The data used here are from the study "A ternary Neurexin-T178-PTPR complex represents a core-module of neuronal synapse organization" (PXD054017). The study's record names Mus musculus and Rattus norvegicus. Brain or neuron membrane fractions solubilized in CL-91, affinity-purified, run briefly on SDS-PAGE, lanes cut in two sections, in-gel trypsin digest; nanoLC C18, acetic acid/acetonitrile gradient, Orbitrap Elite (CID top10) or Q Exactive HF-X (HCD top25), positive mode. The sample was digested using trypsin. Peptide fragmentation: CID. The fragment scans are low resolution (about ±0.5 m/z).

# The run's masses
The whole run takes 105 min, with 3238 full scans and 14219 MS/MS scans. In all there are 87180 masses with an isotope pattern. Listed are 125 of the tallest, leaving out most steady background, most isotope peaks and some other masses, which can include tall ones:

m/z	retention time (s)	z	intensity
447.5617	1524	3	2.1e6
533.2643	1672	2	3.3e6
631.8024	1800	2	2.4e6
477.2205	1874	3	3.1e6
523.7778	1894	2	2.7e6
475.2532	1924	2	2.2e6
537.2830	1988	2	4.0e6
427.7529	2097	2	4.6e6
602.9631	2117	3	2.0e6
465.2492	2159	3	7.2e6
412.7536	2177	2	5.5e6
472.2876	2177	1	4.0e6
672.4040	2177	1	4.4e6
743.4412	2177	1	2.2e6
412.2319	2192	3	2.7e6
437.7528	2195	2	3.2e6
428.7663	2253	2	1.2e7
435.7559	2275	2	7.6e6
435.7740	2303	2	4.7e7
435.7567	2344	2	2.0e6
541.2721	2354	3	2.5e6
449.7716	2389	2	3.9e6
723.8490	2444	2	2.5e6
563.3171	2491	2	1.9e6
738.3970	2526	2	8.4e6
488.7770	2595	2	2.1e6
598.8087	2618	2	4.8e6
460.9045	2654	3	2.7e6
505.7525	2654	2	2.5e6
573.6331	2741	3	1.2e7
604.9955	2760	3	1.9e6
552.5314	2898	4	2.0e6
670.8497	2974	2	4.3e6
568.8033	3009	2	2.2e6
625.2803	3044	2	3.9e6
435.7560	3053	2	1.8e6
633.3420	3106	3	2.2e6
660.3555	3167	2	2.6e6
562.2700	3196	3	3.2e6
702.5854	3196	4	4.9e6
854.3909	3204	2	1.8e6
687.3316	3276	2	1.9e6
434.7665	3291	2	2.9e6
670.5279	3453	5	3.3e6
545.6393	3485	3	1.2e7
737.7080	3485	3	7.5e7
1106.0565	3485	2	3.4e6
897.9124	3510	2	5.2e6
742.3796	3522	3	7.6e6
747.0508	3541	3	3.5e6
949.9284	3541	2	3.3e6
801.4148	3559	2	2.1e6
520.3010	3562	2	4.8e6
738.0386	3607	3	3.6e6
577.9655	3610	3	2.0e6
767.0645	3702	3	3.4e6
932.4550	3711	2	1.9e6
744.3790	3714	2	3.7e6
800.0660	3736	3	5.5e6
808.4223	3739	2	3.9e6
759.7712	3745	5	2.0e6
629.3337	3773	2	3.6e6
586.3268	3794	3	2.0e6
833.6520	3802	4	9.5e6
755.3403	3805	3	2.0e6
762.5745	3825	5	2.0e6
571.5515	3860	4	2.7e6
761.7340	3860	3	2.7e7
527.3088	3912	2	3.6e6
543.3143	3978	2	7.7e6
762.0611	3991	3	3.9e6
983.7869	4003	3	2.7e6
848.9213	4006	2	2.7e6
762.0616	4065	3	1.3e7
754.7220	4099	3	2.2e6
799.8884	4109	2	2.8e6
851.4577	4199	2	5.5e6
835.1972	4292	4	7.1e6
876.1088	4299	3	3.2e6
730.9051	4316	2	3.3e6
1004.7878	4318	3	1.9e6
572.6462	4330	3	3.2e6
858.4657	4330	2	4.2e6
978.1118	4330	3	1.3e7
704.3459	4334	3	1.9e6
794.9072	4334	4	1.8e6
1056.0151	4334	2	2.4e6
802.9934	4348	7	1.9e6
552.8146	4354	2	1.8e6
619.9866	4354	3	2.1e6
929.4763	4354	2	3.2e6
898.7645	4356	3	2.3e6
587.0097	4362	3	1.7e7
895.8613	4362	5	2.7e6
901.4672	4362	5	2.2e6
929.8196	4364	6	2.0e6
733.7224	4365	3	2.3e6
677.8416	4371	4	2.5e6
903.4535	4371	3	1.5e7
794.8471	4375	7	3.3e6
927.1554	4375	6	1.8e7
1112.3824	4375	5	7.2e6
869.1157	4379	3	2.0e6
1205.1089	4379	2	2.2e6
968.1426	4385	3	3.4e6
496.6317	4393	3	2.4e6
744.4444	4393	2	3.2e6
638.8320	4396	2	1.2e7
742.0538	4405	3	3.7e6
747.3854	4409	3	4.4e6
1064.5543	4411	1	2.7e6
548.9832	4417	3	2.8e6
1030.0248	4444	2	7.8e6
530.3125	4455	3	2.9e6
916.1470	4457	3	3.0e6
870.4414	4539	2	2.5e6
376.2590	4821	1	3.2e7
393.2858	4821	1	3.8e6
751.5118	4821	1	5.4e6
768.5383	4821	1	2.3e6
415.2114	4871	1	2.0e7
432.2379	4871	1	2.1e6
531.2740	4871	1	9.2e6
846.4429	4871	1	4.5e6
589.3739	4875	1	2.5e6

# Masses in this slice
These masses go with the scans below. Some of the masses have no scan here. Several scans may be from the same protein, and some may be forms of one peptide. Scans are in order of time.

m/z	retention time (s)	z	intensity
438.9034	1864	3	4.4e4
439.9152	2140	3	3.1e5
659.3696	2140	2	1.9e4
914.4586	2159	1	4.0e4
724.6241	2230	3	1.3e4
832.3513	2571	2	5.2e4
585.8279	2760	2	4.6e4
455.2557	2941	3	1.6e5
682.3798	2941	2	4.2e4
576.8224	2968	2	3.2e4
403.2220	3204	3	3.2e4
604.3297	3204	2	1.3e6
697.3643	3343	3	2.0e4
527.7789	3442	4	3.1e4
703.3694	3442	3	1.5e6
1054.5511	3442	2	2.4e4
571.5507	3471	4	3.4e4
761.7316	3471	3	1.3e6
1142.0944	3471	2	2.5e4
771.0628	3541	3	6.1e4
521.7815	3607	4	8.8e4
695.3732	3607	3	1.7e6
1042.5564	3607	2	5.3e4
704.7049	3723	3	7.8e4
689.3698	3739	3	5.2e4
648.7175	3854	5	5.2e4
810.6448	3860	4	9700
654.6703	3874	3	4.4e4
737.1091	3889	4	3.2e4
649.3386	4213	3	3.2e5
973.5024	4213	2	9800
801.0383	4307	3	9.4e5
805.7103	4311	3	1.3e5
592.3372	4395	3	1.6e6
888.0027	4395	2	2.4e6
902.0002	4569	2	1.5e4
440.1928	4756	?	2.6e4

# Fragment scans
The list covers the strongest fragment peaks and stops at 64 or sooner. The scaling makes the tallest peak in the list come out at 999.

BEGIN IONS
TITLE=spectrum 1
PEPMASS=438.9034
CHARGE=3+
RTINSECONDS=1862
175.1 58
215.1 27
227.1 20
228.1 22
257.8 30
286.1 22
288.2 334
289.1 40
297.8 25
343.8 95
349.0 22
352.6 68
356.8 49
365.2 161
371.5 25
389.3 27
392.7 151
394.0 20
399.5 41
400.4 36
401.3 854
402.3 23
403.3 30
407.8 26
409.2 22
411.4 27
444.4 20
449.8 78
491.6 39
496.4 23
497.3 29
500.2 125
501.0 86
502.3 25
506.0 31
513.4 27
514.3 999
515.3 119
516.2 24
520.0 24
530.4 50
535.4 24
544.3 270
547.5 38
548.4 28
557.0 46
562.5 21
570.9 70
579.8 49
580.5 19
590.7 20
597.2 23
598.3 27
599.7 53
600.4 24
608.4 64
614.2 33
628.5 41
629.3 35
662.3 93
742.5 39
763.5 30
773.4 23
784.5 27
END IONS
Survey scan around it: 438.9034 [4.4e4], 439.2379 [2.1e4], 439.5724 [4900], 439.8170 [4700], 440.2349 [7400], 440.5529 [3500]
Possible peptides:
1. REMLRDPELR, almost certain, 99%
Source protein: Serine/threonine-protein kinase MRCK beta (Cdc42bpb, Q7TT50, Mus musculus)
Annotated peaks: y1 (175.1), b2 (286.1), y2 (288.2), b5^2+ (343.8), b6^2+ (401.3), y4 (514.3), b4 (530.4)

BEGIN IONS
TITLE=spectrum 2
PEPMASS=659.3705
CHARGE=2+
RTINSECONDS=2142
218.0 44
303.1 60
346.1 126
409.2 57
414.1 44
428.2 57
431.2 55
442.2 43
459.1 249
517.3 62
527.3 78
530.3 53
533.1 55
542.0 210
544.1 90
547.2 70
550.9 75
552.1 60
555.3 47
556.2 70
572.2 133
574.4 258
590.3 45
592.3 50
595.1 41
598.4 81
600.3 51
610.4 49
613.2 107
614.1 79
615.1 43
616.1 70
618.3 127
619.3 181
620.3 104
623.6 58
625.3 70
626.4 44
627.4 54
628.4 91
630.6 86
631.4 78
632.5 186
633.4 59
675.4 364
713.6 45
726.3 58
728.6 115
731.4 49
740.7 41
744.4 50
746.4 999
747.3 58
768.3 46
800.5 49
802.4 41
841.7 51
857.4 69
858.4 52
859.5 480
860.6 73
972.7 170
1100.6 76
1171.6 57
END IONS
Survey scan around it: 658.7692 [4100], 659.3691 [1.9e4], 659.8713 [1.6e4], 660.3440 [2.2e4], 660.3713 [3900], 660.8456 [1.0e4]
Possible peptides:
1. GC[Carbamidomethyl]QLIATGTLRK, almost certain, 99%
Source protein: Serine/threonine-protein kinase MRCK beta (Cdc42bpb, Q7TT50, Mus musculus)
Annotated peaks: b2 (218.0), y2 (303.1), b3 (346.1), a4 (431.2), b4-NH3 (442.2), b4 (459.1), y4 (517.3), y10-H2O^2+ (542.0), y10^2+ (550.9), b5-NH3 (555.3), b5 (572.2), y5 (574.4), b6-H2O (625.3), y6 (675.4), b7-H2O (726.3), b7 (744.4), y7 (746.4), y7 isotope (747.3), y8 (859.5), y8 isotope (860.6), y9 (972.7), y10 (1100.6), b11 (1171.6)

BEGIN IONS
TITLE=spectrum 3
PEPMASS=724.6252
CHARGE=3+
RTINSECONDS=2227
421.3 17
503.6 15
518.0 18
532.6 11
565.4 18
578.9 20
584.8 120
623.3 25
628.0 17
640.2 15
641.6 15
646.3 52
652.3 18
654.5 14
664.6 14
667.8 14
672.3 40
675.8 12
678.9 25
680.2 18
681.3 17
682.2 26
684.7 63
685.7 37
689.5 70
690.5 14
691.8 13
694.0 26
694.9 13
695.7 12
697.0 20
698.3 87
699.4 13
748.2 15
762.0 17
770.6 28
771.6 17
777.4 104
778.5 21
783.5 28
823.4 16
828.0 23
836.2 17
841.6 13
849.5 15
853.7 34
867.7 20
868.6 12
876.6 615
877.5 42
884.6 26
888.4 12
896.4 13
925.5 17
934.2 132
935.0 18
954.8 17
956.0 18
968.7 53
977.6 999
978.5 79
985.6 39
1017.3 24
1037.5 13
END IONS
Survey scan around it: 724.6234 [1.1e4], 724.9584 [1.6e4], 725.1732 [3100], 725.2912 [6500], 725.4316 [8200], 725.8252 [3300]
Possible peptides:
1. SMSDPDQDFDKEPDS[Formyl]DSTK, less likely, 30%
2. SMSDPDQDFDKEPDSDS[Formyl]TK, less likely, 30%
3. SMSDPDQDFDKEPDSDST[Formyl]K, less likely, 20%
The site of the modification is ambiguous.
Source protein: Serine/threonine-protein kinase MRCK beta (Cdc42bpb, Q7TT50, Mus musculus)
Annotated peaks for the first candidate: y15^3+ (584.8), b12^2+ (698.3), y13^2+ (770.6), y7 (777.4), y7 isotope (778.5), y14^2+ (828.0), y15^2+ (876.6), y16^2+ (934.2), y17^2+ (977.6)

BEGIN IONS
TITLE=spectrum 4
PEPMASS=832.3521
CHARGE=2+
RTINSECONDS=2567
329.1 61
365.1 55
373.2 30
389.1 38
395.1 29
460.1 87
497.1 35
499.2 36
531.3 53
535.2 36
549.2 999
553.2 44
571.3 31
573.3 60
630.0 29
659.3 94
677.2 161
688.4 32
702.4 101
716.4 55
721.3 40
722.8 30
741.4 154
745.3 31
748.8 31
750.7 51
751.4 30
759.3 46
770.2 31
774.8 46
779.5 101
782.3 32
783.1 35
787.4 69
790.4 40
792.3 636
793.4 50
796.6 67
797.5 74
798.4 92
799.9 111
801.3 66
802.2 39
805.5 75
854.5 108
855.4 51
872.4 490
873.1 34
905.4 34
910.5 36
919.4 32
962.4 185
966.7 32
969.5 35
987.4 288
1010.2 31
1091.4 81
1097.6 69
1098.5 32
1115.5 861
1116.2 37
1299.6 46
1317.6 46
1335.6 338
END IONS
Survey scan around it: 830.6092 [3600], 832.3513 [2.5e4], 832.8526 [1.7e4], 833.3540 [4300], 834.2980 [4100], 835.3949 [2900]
Possible peptides:
1. SQLPM[Oxidation]EGLDQPSC[Carbamidomethyl]DA, almost certain, 99%
Source protein: Serine/threonine-protein kinase MRCK beta (Cdc42bpb, Q7TT50, Mus musculus)
Annotated peaks: b3 (329.1), y3 (365.1), y5-H2O (531.3), y5 (549.2), b5 (573.3), y6-H2O (659.3), y6 (677.2), b6 (702.4), b7-H2O (741.4), b7 (759.3), y7 (792.3), y7 isotope (793.4), b8-H2O (854.5), b8 (872.4), y8 (905.4), y9 (962.4), b9-H2O (969.5), b9 (987.4), y10 (1091.4), b10-H2O (1097.6), b10 (1115.5), b12 (1299.6), y12 (1335.6)

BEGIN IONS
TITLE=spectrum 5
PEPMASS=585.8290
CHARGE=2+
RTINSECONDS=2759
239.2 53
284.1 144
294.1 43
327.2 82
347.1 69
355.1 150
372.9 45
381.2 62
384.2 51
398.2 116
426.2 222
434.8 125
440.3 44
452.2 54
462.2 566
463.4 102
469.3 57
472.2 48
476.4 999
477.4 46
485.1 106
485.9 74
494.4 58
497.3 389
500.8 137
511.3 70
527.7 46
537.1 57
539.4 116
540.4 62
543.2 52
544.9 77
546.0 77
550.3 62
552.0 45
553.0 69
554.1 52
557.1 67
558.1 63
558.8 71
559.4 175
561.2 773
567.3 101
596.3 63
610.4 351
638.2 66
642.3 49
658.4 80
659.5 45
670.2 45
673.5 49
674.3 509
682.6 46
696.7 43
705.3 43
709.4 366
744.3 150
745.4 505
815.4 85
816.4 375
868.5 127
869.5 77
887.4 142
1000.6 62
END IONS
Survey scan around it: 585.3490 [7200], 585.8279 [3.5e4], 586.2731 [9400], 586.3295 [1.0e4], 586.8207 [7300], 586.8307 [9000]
Possible peptides:
1. AVLAAAIVDGDR, almost certain, 99%
Source protein: Serine/threonine-protein kinase MRCK beta (Cdc42bpb, Q7TT50, Mus musculus)
Annotated peaks: b3 (284.1), a4 (327.2), y3 (347.1), b4 (355.1), a5 (398.2), b5 (426.2), y4 (462.2), a6 (469.3), b6 (497.3), y10^2+ (500.8), y5-H2O (543.2), y11^2+ (550.3), y5 (561.2), b7 (610.4), y6 (674.3), b8 (709.4), y7 (745.4), y8 (816.4), y9 (887.4), y10 (1000.6)

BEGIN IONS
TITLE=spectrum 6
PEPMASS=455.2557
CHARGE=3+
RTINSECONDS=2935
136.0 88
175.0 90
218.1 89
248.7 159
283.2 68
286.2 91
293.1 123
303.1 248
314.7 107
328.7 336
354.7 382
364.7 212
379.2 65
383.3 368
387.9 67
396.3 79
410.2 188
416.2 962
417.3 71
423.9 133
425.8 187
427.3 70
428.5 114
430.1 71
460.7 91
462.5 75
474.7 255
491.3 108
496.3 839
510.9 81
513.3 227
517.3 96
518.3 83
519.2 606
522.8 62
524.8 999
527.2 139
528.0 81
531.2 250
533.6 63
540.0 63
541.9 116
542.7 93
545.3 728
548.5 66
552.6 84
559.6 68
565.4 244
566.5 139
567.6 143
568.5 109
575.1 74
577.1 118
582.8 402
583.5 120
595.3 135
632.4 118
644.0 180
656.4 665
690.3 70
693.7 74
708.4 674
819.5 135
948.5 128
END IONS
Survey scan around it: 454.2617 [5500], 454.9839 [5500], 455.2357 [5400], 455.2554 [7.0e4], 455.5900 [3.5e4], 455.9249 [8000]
Possible peptides:
1. RLILC[Carbamidomethyl]YEIQR, almost certain, 99%
Source protein: Serine/threonine-protein kinase MRCK beta (Cdc42bpb, Q7TT50, Mus musculus)
Annotated peaks: imm. Y (136.0), y1 (175.0), b4^2+ (248.7), y2-NH3 (286.2), y2 (303.1), b5^2+ (328.7), y5^2+ (354.7), b3 (383.3), b6^2+ (410.2), y3 (416.2), y3 isotope (417.3), y6-H2O^2+ (425.8), b7^2+ (474.7), y7^2+ (491.3), b4 (496.3), b8^2+ (531.2), y4 (545.3), b9^2+ or y9-H2O^2+ (595.3), b5 (656.4), y5-H2O (690.3), y5 (708.4), b6 (819.5), b7 (948.5)

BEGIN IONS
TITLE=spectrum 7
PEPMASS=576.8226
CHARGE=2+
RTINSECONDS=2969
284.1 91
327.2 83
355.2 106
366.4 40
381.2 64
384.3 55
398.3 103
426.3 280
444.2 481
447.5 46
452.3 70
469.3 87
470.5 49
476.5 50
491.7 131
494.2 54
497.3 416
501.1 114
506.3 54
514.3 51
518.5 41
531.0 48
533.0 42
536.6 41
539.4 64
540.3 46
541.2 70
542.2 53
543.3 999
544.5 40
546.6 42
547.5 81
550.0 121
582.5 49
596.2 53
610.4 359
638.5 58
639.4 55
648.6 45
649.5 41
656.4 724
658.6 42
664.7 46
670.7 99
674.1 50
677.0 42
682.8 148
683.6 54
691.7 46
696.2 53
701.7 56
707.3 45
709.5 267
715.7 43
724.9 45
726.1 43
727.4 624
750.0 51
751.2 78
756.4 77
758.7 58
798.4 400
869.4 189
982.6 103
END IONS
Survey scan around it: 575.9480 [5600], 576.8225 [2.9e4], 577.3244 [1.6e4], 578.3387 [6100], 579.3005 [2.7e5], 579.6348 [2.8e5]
Possible peptides:
1. AVLAAAIVDGD[Dehydrated]R, about even, 45%
2. AVLAAAIVD[Dehydrated]GDR, about even, 45%
The site of the modification is ambiguous.
Source protein: Serine/threonine-protein kinase MRCK beta (Cdc42bpb, Q7TT50, Mus musculus)
Annotated peaks for the first candidate: b3 (284.1), a4 (327.2), b4 (355.2), a5 (398.3), b5 (426.3), y4 (444.2), a6 (469.3), y10^2+ (491.7), b6 (497.3), y5 (543.3), b7 (610.4), y6 (656.4), b8 (709.5), y7 (727.4), y8 (798.4), y9 (869.4), y10 (982.6)

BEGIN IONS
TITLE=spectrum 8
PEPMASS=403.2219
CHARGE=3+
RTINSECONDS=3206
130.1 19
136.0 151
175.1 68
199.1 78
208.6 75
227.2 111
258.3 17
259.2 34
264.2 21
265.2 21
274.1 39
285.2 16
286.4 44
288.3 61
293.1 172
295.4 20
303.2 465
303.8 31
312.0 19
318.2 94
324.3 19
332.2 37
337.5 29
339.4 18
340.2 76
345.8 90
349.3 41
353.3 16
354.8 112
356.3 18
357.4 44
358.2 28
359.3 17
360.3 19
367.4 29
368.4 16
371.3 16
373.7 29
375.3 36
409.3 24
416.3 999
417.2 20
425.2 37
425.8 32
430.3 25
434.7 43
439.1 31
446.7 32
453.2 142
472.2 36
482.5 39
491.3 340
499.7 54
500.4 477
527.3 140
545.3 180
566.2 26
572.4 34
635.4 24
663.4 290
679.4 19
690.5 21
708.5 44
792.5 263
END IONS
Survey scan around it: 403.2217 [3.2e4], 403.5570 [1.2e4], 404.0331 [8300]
Compared with scan 6, this peptide measures about 156.10 Da lighter. Recurring here: scan 6's y1, y2, y3, y4, y5, y5^2+ and y7^2+. Moved by the same mass, divided by the ion's charge: that scan's b3 to 227.2 (b2 here), b4 to 340.2 (b3 here), b5 to 500.4 (b4 here), b6 to 663.4 (b5 here), b6^2+ to 332.2 (b5^2+ here).
Possible peptides:
1. LILC[Carbamidomethyl]YEIQR, almost certain, 99%
Source protein: Serine/threonine-protein kinase MRCK beta (Cdc42bpb, Q7TT50, Mus musculus)
Annotated peaks: imm. Y (136.0), y1 (175.1), b2 (227.2), y2 (303.2), b5^2+ (332.2), b3 (340.2), y5-H2O^2+ (345.8), y5^2+ (354.8), y3 (416.3), y3 isotope (417.2), y6^2+ (434.7), b7^2+ (453.2), y7^2+ (491.3), b4 (500.4), y4-H2O (527.3), y4 (545.3), b5 (663.4), y5 (708.5), b6 (792.5)

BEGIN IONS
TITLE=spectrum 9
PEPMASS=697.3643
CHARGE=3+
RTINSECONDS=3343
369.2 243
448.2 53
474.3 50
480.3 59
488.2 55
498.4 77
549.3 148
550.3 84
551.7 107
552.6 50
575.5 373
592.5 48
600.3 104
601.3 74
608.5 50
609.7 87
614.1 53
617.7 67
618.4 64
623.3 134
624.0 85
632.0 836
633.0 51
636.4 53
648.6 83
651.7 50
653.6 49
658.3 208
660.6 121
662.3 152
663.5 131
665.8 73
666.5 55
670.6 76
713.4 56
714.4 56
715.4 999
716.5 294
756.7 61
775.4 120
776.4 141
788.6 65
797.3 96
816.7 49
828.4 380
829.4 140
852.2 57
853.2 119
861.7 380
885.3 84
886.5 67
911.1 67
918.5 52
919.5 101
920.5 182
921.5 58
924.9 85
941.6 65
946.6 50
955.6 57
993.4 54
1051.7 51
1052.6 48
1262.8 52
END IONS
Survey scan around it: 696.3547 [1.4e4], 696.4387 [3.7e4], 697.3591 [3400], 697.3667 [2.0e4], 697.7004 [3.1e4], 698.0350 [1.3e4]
Possible peptides: no peptide assigned

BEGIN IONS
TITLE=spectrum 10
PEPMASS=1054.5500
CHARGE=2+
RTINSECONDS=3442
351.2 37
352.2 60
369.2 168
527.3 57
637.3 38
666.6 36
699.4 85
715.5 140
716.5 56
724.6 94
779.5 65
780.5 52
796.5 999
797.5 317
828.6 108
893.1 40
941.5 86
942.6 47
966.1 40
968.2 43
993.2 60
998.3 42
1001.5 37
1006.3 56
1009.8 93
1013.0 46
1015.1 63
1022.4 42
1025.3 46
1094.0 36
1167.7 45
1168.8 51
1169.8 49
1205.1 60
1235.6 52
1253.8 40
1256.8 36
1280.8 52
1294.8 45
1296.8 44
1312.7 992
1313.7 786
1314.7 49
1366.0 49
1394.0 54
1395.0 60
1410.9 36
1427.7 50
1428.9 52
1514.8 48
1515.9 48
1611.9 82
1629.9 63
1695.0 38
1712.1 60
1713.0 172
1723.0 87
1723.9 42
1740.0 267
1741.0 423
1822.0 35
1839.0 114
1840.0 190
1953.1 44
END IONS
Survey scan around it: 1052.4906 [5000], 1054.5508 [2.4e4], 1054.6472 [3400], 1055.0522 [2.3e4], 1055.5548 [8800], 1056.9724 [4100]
Possible peptides:
1. IRPLNSDGSLNLLGC[Carbamidomethyl]EPPR, almost certain, 99%
Source protein: Serine/threonine-protein kinase MRCK beta (Cdc42bpb, Q7TT50, Mus musculus)
Annotated peaks: y3-H2O (351.2), y3-NH3 (352.2), y3 (369.2), y6 (715.5), y6 isotope (716.5), b7-NH3 (779.5), b7 (796.5), b7 isotope (797.5), y7 (828.6), y8 (941.5), y8 isotope (942.6), b11 (1167.7), y10 (1168.8), b12 (1280.8), y12-H2O (1294.8), y12 (1312.7), y12 isotope (1313.7), y13 (1427.7), y13 isotope (1428.9), y14 (1514.8), y14 isotope (1515.9), y15-NH3 (1611.9), b16-NH3 (1723.0), b16 (1740.0), y17-NH3 (1822.0), y17 (1839.0)

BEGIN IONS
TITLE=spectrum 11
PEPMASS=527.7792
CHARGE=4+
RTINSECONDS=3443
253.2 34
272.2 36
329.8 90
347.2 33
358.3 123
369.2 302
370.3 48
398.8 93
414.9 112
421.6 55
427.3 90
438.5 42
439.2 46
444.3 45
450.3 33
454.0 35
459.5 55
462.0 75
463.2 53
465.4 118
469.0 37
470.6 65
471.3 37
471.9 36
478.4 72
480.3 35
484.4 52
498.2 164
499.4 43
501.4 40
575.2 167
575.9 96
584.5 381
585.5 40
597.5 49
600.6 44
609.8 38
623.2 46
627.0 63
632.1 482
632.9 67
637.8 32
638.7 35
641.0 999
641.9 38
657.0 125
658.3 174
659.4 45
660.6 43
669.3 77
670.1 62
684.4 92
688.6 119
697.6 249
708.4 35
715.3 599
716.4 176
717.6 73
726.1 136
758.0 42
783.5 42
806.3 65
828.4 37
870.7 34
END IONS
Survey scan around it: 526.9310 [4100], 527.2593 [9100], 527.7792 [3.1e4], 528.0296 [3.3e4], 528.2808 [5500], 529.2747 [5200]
The same neutral mass as scan 10, at another charge and at about the same time. Recurring here: that scan's y3, y6 and y7.
Possible peptides:
1. IRPLNSDGSLNLLGC[Carbamidomethyl]EPPR, almost certain, 99%
Source protein: Serine/threonine-protein kinase MRCK beta (Cdc42bpb, Q7TT50, Mus musculus)
Annotated peaks: y2 (272.2), y5^2+ (329.8), y6^2+ (358.3), y3 (369.2), y3 isotope (370.3), b7^2+ (398.8), y7^2+ (414.9), b8^2+ (427.3), y4 (498.2), y4 isotope (499.4), b11^2+ (584.5), b12-H2O^2+ (632.1), b12^2+ (641.0), y12^2+ (657.0), y5 (658.3), y5 isotope (659.4), b13-H2O^2+ (688.6), b13^2+ (697.6), y6 (715.3), y6 isotope (716.4), b14^2+ (726.1), y14^2+ (758.0), y7 (828.4)

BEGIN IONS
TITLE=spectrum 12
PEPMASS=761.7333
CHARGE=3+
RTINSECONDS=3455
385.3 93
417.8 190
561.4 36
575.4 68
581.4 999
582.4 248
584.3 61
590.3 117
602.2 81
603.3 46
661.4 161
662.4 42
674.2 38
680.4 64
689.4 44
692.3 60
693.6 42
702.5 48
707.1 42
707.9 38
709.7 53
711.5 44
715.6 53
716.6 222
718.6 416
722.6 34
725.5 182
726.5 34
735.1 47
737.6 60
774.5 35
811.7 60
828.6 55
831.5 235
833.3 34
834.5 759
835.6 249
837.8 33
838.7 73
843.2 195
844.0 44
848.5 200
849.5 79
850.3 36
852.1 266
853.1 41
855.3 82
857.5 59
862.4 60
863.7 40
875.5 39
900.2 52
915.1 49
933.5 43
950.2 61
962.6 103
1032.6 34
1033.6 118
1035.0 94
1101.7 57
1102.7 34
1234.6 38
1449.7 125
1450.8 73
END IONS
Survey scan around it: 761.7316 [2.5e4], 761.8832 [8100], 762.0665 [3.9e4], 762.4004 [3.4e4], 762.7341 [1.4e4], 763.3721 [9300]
Possible peptides:
1. SKPYVSWPSSGGSEPGVPVPLR, almost certain, 99%
Source protein: Serine/threonine-protein kinase MRCK beta (Cdc42bpb, Q7TT50, Mus musculus)
Annotated peaks: y3 (385.3), y8^2+ (417.8), b5 (575.4), y5 (581.4), y5 isotope (582.4), y6 (680.4), b14-H2O^2+ (716.6), y15^2+ (718.6), b14^2+ (725.5), y7 (737.6), y16^2+ (811.7), b7-NH3 (831.5), y8 (834.5), y8 isotope (835.6), b17-H2O^2+ (843.2), b7 (848.5), b7 isotope (849.5), b17^2+ (852.1), y17^2+ (855.3), b19^2+ (950.2), y10-NH3 (1033.6), y20^2+ (1035.0), b10-H2O (1101.7), b10-H2O isotope (1102.7), b14 (1449.7), b14 isotope (1450.8)

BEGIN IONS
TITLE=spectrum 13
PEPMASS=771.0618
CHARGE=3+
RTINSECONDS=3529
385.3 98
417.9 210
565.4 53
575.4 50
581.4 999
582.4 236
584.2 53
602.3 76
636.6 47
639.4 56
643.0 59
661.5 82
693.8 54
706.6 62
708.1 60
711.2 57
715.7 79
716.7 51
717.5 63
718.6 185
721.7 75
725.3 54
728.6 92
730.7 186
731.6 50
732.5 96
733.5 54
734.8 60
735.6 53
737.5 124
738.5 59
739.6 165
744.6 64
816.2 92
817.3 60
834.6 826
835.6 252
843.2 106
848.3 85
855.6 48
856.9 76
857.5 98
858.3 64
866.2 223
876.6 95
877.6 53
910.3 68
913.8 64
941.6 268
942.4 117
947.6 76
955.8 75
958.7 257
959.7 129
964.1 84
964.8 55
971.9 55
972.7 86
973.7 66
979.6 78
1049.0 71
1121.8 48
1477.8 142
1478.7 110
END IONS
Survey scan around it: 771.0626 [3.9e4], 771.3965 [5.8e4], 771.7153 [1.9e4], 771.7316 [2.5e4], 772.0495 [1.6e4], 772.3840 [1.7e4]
Against scan 12, this peptide measures about 27.99 Da heavier. Shared peaks include that scan's b5, y3, y5, y7, y8, y8^2+ and y15^2+. Shifted by that mass, divided by the ion's charge: that scan's b7 to 876.6, b14 to 1477.8, b14^2+ to 739.6, b17^2+ to 866.2, b19^2+ to 964.1.
Possible peptides:
1. SKPYVS[Formyl]WPSSGGSEPGVPVPLR, about even, 50%
2. S[Formyl]KPYVSWPSSGGSEPGVPVPLR, less likely, 15%
3. [Formyl]-SKPYVSWPSSGGSEPGVPVPLR, less likely, 10%
The site of the modification is ambiguous.
Source protein: Serine/threonine-protein kinase MRCK beta (Cdc42bpb, Q7TT50, Mus musculus), if the peptide is right
Annotated peaks for the first candidate: y3 (385.3), y8^2+ (417.9), b5 (575.4), y5 (581.4), y5 isotope (582.4), y15^2+ (718.6), b14-H2O^2+ (730.7), y7 (737.5), y7 isotope (738.5), b14^2+ (739.6), y8 (834.6), y8 isotope (835.6), b17^2+ (866.2), b7 (876.6), b7 isotope (877.6), b19^2+ (964.1), b14 (1477.8), b14 isotope (1478.7)

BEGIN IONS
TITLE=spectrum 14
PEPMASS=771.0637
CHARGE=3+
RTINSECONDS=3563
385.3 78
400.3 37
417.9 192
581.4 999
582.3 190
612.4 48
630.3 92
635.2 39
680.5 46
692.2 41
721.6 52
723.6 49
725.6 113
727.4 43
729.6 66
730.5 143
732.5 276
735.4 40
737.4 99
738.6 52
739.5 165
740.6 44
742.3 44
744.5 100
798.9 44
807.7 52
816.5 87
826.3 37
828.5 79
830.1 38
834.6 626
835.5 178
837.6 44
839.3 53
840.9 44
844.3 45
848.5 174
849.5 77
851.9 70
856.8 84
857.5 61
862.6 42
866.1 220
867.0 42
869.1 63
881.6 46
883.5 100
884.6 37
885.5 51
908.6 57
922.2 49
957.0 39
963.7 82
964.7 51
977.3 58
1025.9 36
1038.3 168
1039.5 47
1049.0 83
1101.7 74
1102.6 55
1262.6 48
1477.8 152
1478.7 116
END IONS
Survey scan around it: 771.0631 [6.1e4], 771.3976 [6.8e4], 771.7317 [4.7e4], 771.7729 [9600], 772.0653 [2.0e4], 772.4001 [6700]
Possible peptides:
1. SKPYVSWPSSGGS[Formyl]EPGVPVPLR, less likely, 15%
2. SKPYVSWPSS[Formyl]GGSEPGVPVPLR, less likely, 10%
3. SKPYVSWPS[Formyl]SGGSEPGVPVPLR, less likely, 10%
The site of the modification is ambiguous.
Source protein: Serine/threonine-protein kinase MRCK beta (Cdc42bpb, Q7TT50, Mus musculus), if the peptide is right
Annotated peaks for the first candidate: y3 (385.3), y8^2+ (417.9), y5 (581.4), y5 isotope (582.3), y6 (680.5), b14-H2O^2+ (730.5), y15^2+ (732.5), y7 (737.4), y7 isotope (738.6), b14^2+ (739.5), b16^2+ or y16-H2O^2+ (816.5), y8 (834.6), y8 isotope (835.5), b7 (848.5), b7 isotope (849.5), b17^2+ (866.1), y17^2+ (869.1), y9 (963.7), y9 isotope (964.7), y20^2+ (1049.0), b14 (1477.8), b14 isotope (1478.7)

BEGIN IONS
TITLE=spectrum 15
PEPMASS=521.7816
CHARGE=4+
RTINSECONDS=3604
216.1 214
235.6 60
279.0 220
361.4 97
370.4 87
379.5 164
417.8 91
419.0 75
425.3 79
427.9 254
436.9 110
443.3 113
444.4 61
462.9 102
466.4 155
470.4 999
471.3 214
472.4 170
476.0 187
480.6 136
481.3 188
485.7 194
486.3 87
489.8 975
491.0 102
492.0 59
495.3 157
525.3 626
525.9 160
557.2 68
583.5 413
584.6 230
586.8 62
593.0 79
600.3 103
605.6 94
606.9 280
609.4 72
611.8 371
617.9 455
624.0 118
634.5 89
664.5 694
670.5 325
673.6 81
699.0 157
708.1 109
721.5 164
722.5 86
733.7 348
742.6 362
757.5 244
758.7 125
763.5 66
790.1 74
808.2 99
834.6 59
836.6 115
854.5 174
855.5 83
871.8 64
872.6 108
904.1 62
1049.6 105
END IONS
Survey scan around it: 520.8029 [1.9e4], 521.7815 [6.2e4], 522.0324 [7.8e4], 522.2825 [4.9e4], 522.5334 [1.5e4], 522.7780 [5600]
Possible peptides:
1. SQVVHVAQEAYDSSLPLIK, almost certain, 99%
Source protein: Serine/threonine-protein kinase MRCK beta (Cdc42bpb, Q7TT50, Mus musculus)
Annotated peaks: b2 (216.1), y4^2+ (235.6), b7^2+ (361.4), y7^2+ (379.5), b8^2+ (425.3), y8^2+ (436.9), y4 (470.4), y4 isotope (471.3), b9^2+ (489.8), b10^2+ (525.3), y5 (583.5), b11^2+ (606.9), y11-H2O^2+ (609.4), y17^3+ (624.0), b12^2+ (664.5), y6 (670.5), b13-H2O^2+ (699.0), b13^2+ (708.1), b7 (721.5), b7 isotope (722.5), b14-H2O^2+ (742.6), y7 (757.5), y7 isotope (758.7), b15^2+ (808.2), y8 (872.6), b17-H2O^2+ (904.1), b10 (1049.6)

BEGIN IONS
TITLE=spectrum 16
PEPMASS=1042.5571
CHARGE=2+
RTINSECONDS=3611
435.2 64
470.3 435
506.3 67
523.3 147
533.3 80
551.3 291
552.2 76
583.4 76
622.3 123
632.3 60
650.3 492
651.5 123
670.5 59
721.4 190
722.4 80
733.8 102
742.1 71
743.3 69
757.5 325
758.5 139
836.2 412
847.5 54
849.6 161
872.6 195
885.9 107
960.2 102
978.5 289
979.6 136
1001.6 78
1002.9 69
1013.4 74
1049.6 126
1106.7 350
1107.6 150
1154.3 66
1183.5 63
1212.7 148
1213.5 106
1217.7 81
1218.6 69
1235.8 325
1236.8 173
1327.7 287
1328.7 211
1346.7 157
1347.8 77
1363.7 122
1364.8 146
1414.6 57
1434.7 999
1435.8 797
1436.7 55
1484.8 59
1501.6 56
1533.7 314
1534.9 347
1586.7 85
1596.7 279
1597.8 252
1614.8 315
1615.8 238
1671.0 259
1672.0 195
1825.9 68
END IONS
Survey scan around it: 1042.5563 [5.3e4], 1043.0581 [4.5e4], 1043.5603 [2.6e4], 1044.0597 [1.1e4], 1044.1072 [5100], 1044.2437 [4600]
Same neutral mass as scan 15, at another charge and at about the same time. Recurring here: that scan's b7, b10, y4, y5, y6, y7 and y8.
Possible peptides:
1. SQVVHVAQEAYDSSLPLIK, almost certain, 99%
Source protein: Serine/threonine-protein kinase MRCK beta (Cdc42bpb, Q7TT50, Mus musculus)
Annotated peaks: y4 (470.3), a5 (523.3), b5-H2O (533.3), b5 (551.3), b5 isotope (552.2), y5 (583.4), a6 (622.3), b6-H2O (632.3), b6 (650.3), b6 isotope (651.5), y6 (670.5), b7 (721.4), b7 isotope (722.4), y7 (757.5), y7 isotope (758.5), y15^2+ (836.2), b8 (849.6), y8 (872.6), b9 (978.5), b9 isotope (979.6), b10 (1049.6), y10 (1106.7), y10 isotope (1107.6), b11 (1212.7), b11 isotope (1213.5), y11-H2O (1217.7), y11 (1235.8), y11 isotope (1236.8), b12 (1327.7), b12 isotope (1328.7), y12-NH3 (1346.7), y12-NH3 isotope (1347.8), y12 (1363.7), b13 (1414.6), y13 (1434.7), y13 isotope (1435.8), b14-NH3 (1484.8), b14 (1501.6), y14 (1533.7), y14 isotope (1534.9), b15-H2O (1596.7), b15 (1614.8), b15 isotope (1615.8), y15 (1671.0), y15 isotope (1672.0)

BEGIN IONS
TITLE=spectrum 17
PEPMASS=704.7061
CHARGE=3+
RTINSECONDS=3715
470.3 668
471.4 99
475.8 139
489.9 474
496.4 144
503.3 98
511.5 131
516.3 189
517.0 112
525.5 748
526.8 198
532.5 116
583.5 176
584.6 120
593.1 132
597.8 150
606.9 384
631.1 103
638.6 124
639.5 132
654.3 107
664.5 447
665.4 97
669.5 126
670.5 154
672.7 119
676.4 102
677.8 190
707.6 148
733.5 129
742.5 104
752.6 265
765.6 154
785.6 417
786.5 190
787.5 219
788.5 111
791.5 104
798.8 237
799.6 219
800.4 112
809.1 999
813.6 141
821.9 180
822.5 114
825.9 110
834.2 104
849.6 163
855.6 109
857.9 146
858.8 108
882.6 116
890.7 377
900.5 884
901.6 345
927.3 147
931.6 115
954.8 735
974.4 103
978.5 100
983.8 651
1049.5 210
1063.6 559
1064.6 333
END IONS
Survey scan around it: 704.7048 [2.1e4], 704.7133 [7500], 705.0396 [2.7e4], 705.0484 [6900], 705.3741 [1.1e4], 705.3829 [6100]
Compared with scan 16, this peptide measures about 28.00 Da heavier. Recurring here: that scan's b9, b10, y4, y5 and y6. Moved by the same mass: scan 16's y7 to 785.6, y8 to 900.5.
Possible peptides:
1. SQVVHVAQEAYDS[Formyl]SLPLIK, more likely than not, 75%
2. SQVVHVAQEAYDSS[Formyl]LPLIK, less likely, 15%
The site of the modification is ambiguous.
Source protein: Serine/threonine-protein kinase MRCK beta (Cdc42bpb, Q7TT50, Mus musculus)
Annotated peaks for the first candidate: y4 (470.3), y4 isotope (471.4), b9^2+ (489.9), b10^2+ (525.5), y9^2+ (532.5), y5 (583.5), b11^2+ (606.9), b12^2+ (664.5), y6 (670.5), b14^2+ (765.6), y7 (785.6), y7 isotope (786.5), b15^2+ (821.9), y8 (900.5), y8 isotope (901.6), b9 (978.5), b18^2+ (983.8), b10 (1049.5), y9 (1063.6), y9 isotope (1064.6)

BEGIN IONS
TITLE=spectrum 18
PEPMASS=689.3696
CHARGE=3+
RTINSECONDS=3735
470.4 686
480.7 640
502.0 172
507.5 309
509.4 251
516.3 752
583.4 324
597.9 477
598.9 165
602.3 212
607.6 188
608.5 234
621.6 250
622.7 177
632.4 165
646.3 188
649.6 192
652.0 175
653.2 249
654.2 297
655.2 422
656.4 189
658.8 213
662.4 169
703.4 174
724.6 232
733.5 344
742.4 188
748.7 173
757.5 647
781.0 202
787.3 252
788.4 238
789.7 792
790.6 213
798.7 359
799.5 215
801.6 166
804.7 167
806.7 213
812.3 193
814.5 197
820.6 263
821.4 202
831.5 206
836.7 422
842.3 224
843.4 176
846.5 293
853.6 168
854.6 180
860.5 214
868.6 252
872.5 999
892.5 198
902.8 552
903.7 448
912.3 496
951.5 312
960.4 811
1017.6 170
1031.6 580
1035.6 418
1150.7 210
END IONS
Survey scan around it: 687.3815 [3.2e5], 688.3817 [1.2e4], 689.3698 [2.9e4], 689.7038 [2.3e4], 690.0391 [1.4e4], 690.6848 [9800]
Possible peptides:
1. S[Dehydrated]QVVHVAQEAYDSSLPLIK, less likely, 35%
Source protein: Serine/threonine-protein kinase MRCK beta (Cdc42bpb, Q7TT50, Mus musculus), if the peptide is right
Annotated peaks: y4 (470.4), b9^2+ (480.7), b10-H2O^2+ (507.5), b10^2+ (516.3), y5 (583.4), b11^2+ (597.9), b6 (632.4), b12-H2O^2+ (646.3), b12^2+ (655.2), b7 (703.4), b14-H2O^2+ (733.5), b14^2+ (742.4), y7 (757.5), b15^2+ (798.7), b8-NH3 (814.5), b8 (831.5), y8 (872.5), b9 or b18^2+ (960.4), b10 (1031.6), y9 (1035.6)

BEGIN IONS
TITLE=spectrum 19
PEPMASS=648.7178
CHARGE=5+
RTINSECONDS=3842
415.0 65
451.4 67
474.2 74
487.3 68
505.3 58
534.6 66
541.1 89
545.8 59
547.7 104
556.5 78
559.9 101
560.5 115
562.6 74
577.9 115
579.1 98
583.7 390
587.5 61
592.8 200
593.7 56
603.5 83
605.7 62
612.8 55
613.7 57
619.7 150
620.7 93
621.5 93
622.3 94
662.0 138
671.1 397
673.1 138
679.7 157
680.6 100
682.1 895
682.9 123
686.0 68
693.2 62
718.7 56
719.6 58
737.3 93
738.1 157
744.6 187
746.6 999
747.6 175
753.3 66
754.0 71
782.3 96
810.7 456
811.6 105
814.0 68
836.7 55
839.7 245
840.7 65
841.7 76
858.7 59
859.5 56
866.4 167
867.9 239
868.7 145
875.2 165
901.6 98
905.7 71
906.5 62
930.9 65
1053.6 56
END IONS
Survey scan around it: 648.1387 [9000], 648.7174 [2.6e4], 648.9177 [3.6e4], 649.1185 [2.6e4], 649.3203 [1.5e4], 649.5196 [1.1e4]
Possible peptides:
1. NHHVHLYPWSSFDGAEASNFDIKLPETK, almost certain, 99%
Source protein: Serine/threonine-protein kinase MRCK beta (Cdc42bpb, Q7TT50, Mus musculus)
Annotated peaks: y4 (474.2), b15^3+ (583.7), y5 (587.5), b9^2+ (592.8), b11^2+ or b18^3+ (679.7), y12^2+ (682.1), y13^2+ (746.6), y14^2+ (782.3), y15^2+ (810.7), b14^2+ (839.7), y16^2+ (867.9), b15^2+ (875.2), b7 (901.6)

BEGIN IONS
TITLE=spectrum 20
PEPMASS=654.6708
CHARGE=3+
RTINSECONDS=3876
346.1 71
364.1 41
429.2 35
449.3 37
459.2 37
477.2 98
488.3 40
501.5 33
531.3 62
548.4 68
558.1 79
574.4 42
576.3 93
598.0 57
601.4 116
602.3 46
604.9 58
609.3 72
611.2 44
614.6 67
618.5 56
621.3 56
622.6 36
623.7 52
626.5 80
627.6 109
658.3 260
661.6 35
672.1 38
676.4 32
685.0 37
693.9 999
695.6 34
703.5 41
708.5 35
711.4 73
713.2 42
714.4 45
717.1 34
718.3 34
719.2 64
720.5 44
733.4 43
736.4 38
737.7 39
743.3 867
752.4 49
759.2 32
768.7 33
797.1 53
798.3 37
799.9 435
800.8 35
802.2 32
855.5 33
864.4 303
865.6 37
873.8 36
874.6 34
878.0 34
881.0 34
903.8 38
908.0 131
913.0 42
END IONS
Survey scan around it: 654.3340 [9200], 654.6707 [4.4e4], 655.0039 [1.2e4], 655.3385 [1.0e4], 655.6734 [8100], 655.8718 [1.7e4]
Possible peptides:
1. FSELVAPGHVQWM[Oxidation]AVFK, almost certain, 99%
Source protein: Serine/threonine-protein kinase MRCK beta (Cdc42bpb, Q7TT50, Mus musculus)
Annotated peaks: b3 (364.1), b4 (477.2), b5 (576.3), y5 (611.2), y11^2+ (658.3), y12^2+ (693.9), y13^2+ (743.3), y14^2+ (799.9), y15^2+ (864.4), y16^2+ (908.0)

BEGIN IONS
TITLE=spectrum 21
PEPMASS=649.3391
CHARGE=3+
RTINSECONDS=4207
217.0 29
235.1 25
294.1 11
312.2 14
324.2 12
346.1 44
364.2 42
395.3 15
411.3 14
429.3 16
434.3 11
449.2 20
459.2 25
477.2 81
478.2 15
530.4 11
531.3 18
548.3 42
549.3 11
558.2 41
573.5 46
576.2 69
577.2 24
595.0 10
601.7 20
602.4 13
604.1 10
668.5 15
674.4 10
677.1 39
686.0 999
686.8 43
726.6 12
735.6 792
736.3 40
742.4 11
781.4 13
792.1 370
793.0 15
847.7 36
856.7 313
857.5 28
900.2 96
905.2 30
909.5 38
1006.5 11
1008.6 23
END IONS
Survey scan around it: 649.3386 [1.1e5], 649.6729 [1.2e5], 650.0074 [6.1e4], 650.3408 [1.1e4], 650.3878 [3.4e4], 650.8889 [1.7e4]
Compared with scan 20, this peptide measures about 16.00 Da lighter. Recurring here: scan 20's b3, b4 and b5. Moved by the same mass, divided by the ion's charge: scan 20's y12^2+ to 686.0, y13^2+ to 735.6, y14^2+ to 792.1, y15^2+ to 856.7, y16^2+ to 900.2.
Possible peptides:
1. FSELVAPGHVQWMAVFK, almost certain, 99%
Source protein: Serine/threonine-protein kinase MRCK beta (Cdc42bpb, Q7TT50, Mus musculus)
Annotated peaks: b2-H2O (217.0), b2 (235.1), b3-H2O (346.1), b3 (364.2), b4-H2O (459.2), b4 (477.2), b4 isotope (478.2), a5 (548.3), b5-H2O (558.2), y9^2+ (573.5), b5 (576.2), b5 isotope (577.2), y12^2+ (686.0), y13^2+ (735.6), y14^2+ (792.1), y15^2+ (856.7), y16^2+ (900.2), y7 (909.5), y8 (1008.6)

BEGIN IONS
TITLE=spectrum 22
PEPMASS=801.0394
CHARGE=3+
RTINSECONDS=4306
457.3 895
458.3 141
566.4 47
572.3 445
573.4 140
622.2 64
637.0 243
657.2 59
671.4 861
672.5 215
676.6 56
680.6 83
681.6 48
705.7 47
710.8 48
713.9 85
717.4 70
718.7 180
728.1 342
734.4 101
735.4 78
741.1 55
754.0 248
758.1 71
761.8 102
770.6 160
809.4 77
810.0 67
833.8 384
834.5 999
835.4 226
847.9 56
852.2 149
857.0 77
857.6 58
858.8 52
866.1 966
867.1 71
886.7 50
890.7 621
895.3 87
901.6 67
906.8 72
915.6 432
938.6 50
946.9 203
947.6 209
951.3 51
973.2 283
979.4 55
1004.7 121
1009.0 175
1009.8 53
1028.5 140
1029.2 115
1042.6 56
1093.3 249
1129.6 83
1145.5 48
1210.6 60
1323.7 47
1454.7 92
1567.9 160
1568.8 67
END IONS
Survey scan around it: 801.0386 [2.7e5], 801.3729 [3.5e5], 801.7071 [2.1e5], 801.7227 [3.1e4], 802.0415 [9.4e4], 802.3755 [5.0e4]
Possible peptides:
1. SEEYLLC[Carbamidomethyl]FSHMGLYVDPQGR, almost certain, 99%
Source protein: Serine/threonine-protein kinase MRCK beta (Cdc42bpb, Q7TT50, Mus musculus)
Annotated peaks: y4 (457.3), y4 isotope (458.3), y5 (572.3), y5 isotope (573.4), b5 (622.2), y11^2+ (637.0), y6 (671.4), y6 isotope (672.5), y12^2+ (680.6), b6-H2O (717.4), b12^2+ (728.1), y13^2+ (754.0), y14^2+ (833.8), y7 (834.5), y7 isotope (835.4), b14-H2O^2+ (857.0), b14^2+ (866.1), y15^2+ (890.7), b15^2+ (915.6), y16^2+ (946.9), y8 (947.6), b16^2+ (973.2), y9 (1004.7), y17^2+ (1028.5), b8 (1042.6), y18^2+ (1093.3), b9 (1129.6), b12 (1454.7)

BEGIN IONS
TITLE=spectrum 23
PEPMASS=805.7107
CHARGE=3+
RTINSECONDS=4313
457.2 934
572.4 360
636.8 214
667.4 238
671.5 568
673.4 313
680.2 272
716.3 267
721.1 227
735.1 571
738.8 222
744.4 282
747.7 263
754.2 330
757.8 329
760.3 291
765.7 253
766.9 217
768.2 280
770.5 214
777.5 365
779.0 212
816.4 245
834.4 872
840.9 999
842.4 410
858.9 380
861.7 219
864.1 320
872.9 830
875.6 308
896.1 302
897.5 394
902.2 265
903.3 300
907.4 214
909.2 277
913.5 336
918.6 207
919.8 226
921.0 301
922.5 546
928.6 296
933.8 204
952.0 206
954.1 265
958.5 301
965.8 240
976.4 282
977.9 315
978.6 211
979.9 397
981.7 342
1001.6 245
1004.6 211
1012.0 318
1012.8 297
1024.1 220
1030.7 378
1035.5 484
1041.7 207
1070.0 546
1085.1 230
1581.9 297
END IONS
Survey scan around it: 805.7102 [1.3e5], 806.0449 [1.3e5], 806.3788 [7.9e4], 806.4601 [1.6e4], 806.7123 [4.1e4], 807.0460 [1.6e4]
Compared with scan 22, this peptide measures about 14.01 Da heavier. The peaks in common include scan 22's y4, y5, y6, y7, y9, y11^2+, y12^2+ and y13^2+. Moved by the same mass, divided by the ion's charge: that scan's b12^2+ to 735.1, b14^2+ to 872.9, b15^2+ to 922.5, b16^2+ to 979.9, y14^2+ to 840.9.
Possible peptides:
1. SEEYLLC[Propionamide]FSHMGLYVDPQGR, highly likely, 90%
Source protein: Serine/threonine-protein kinase MRCK beta (Cdc42bpb, Q7TT50, Mus musculus)
Annotated peaks: y4 (457.2), y5 (572.4), y11^2+ (636.8), y6 (671.5), y12^2+ (680.2), b12^2+ (735.1), y13^2+ (754.2), y7-H2O (816.4), y7 (834.4), y14^2+ (840.9), b14-H2O^2+ (864.1), b14^2+ (872.9), y15^2+ (897.5), b7 (909.2), b15^2+ (922.5), y16^2+ (954.1), b16^2+ (979.9), y9 (1004.6), y17^2+ (1035.5), b13 (1581.9)

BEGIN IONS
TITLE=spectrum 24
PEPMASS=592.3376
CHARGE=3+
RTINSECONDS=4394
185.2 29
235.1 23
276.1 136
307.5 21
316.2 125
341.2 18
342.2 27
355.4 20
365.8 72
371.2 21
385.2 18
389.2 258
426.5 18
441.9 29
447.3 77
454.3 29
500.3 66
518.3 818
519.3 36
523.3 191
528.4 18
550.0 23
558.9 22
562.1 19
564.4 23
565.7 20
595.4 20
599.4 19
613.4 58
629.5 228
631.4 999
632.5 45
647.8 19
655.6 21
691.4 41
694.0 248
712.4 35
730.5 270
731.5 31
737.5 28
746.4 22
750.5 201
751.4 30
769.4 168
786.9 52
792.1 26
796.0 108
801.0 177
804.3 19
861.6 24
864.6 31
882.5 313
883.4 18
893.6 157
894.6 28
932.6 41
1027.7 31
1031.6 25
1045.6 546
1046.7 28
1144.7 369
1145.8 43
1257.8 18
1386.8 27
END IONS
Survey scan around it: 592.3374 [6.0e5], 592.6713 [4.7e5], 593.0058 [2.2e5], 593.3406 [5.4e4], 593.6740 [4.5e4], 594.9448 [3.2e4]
Possible peptides:
1. IAVGLEEGLYVIELTR, almost certain, 99%
Source protein: Serine/threonine-protein kinase MRCK beta (Cdc42bpb, Q7TT50, Mus musculus)
Annotated peaks: b2 (185.2), y2 (276.1), y5^2+ (316.2), b4 (341.2), y6^2+ (365.8), y3-H2O (371.2), y3 (389.2), b9^2+ (441.9), y7^2+ (447.3), b5 (454.3), y4-H2O (500.3), y4 (518.3), y4 isotope (519.3), b10^2+ or y9-H2O^2+ (523.3), y5-H2O (613.4), b12^2+ (629.5), y5 (631.4), y5 isotope (632.5), b13^2+ (694.0), b7 (712.4), y6 (730.5), y6 isotope (731.5), y13-H2O^2+ (737.5), y13^2+ (746.4), b14^2+ (750.5), b8 (769.4), b15-H2O^2+ (792.1), y14^2+ (796.0), b15^2+ (801.0), b9 (882.5), b9 isotope (883.4), y7 (893.6), y7 isotope (894.6), b10 (1045.6), b10 isotope (1046.7), b11 (1144.7), b11 isotope (1145.8), b12 (1257.8), b13 (1386.8)

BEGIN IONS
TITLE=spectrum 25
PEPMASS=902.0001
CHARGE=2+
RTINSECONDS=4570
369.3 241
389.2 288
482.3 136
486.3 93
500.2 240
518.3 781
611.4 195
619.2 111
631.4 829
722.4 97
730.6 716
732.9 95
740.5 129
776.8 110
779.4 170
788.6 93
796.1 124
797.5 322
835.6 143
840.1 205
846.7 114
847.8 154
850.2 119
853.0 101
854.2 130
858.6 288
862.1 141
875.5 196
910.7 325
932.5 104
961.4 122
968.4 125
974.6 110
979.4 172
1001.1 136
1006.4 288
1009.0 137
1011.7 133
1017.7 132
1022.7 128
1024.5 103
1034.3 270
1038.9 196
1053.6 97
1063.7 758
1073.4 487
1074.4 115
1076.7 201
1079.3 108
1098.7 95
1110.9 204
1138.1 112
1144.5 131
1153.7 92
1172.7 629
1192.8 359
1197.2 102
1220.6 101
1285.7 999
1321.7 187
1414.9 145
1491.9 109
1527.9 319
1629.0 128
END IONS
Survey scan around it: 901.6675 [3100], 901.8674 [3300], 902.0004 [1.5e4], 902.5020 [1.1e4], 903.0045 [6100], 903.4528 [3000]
Relative to scan 24, this peptide measures about 27.99 Da heavier. The peaks in common include scan 24's y3, y4, y5, y6 and y14^2+. Moved by the same mass: scan 24's b4 to 369.3, b5 to 482.3, b7 to 740.5, b8 to 797.5, b9 to 910.7.
Possible peptides:
1. [Formyl]-IAVGLEEGLYVIELTR, highly likely, 90%
Source protein: Serine/threonine-protein kinase MRCK beta (Cdc42bpb, Q7TT50, Mus musculus)
Annotated peaks: b4 (369.3), y3 (389.2), b5 (482.3), y4 (518.3), b6 (611.4), y5 (631.4), b7-H2O (722.4), y6 (730.6), b7 (740.5), b8-H2O (779.4), y14^2+ (796.1), b8 (797.5), y7-H2O (875.5), b9 (910.7), y9 (1063.7), b10 (1073.4), b10 isotope (1074.4), b11 (1172.7), y10 (1192.8), b12 (1285.7), y11 (1321.7), b13 (1414.9), y13 (1491.9), b14 (1527.9), b15 (1629.0)

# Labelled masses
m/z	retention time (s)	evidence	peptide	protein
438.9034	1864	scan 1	REMLRDPELR	Cdc42bpb
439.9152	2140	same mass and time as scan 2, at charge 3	GC[Carbamidomethyl]QLIATGTLRK	Cdc42bpb
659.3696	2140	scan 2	GC[Carbamidomethyl]QLIATGTLRK	Cdc42bpb
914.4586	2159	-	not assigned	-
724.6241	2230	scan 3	SMSDPDQDFDKEPDS[Formyl]DSTK (site uncertain)	Cdc42bpb
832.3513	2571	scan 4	SQLPM[Oxidation]EGLDQPSC[Carbamidomethyl]DA	Cdc42bpb
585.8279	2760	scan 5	AVLAAAIVDGDR	Cdc42bpb
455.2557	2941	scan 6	RLILC[Carbamidomethyl]YEIQR	Cdc42bpb
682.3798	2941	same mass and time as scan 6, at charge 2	RLILC[Carbamidomethyl]YEIQR	Cdc42bpb
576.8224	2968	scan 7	AVLAAAIVDGD[Dehydrated]R (site uncertain)	Cdc42bpb
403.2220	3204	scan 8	LILC[Carbamidomethyl]YEIQR	Cdc42bpb
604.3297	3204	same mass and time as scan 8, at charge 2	LILC[Carbamidomethyl]YEIQR	Cdc42bpb
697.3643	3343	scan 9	not assigned	-
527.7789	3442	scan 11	IRPLNSDGSLNLLGC[Carbamidomethyl]EPPR	Cdc42bpb
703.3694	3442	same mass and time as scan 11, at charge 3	IRPLNSDGSLNLLGC[Carbamidomethyl]EPPR	Cdc42bpb
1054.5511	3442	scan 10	IRPLNSDGSLNLLGC[Carbamidomethyl]EPPR	Cdc42bpb
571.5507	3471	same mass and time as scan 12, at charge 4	SKPYVSWPSSGGSEPGVPVPLR	Cdc42bpb
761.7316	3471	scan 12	SKPYVSWPSSGGSEPGVPVPLR	Cdc42bpb
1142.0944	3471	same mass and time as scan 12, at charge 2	SKPYVSWPSSGGSEPGVPVPLR	Cdc42bpb
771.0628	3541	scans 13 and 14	SKPYVS[Formyl]WPSSGGSEPGVPVPLR (uncertain)	Cdc42bpb, if the peptide is right
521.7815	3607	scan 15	SQVVHVAQEAYDSSLPLIK	Cdc42bpb
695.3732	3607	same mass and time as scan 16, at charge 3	SQVVHVAQEAYDSSLPLIK	Cdc42bpb
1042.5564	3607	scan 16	SQVVHVAQEAYDSSLPLIK	Cdc42bpb
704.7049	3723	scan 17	SQVVHVAQEAYDS[Formyl]SLPLIK (site uncertain)	Cdc42bpb
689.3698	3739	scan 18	S[Dehydrated]QVVHVAQEAYDSSLPLIK (only a guess)	Cdc42bpb, if the peptide is right
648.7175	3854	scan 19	NHHVHLYPWSSFDGAEASNFDIKLPETK	Cdc42bpb
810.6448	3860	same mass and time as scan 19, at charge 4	NHHVHLYPWSSFDGAEASNFDIKLPETK	Cdc42bpb
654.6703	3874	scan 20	FSELVAPGHVQWM[Oxidation]AVFK	Cdc42bpb
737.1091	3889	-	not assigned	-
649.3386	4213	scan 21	FSELVAPGHVQWMAVFK	Cdc42bpb
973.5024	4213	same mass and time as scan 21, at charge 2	FSELVAPGHVQWMAVFK	Cdc42bpb
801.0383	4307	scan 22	SEEYLLC[Carbamidomethyl]FSHMGLYVDPQGR	Cdc42bpb
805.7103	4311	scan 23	SEEYLLC[Propionamide]FSHMGLYVDPQGR	Cdc42bpb
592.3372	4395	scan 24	IAVGLEEGLYVIELTR	Cdc42bpb
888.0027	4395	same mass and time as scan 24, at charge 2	IAVGLEEGLYVIELTR	Cdc42bpb
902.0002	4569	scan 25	[Formyl]-IAVGLEEGLYVIELTR	Cdc42bpb
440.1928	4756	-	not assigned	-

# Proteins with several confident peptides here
- Scans 1, 2, 3, 4, 5, 6, 7, 8, 10, 11, 12, 15, 16, 17, 19, 20, 21, 22, 23, 24 and 25: 14 peptides of Serine/threonine-protein kinase MRCK beta (Cdc42bpb, Q7TT50, Mus musculus). These scans cover residues 1224-1270, 1301-1340, 1352-1361, 1369-1385, 1436-1455, 1505-1523, 1572-1581, 1637-1677 and 1699-1713 of its 1713 residues. Scans 13, 14 and 18 may belong here too.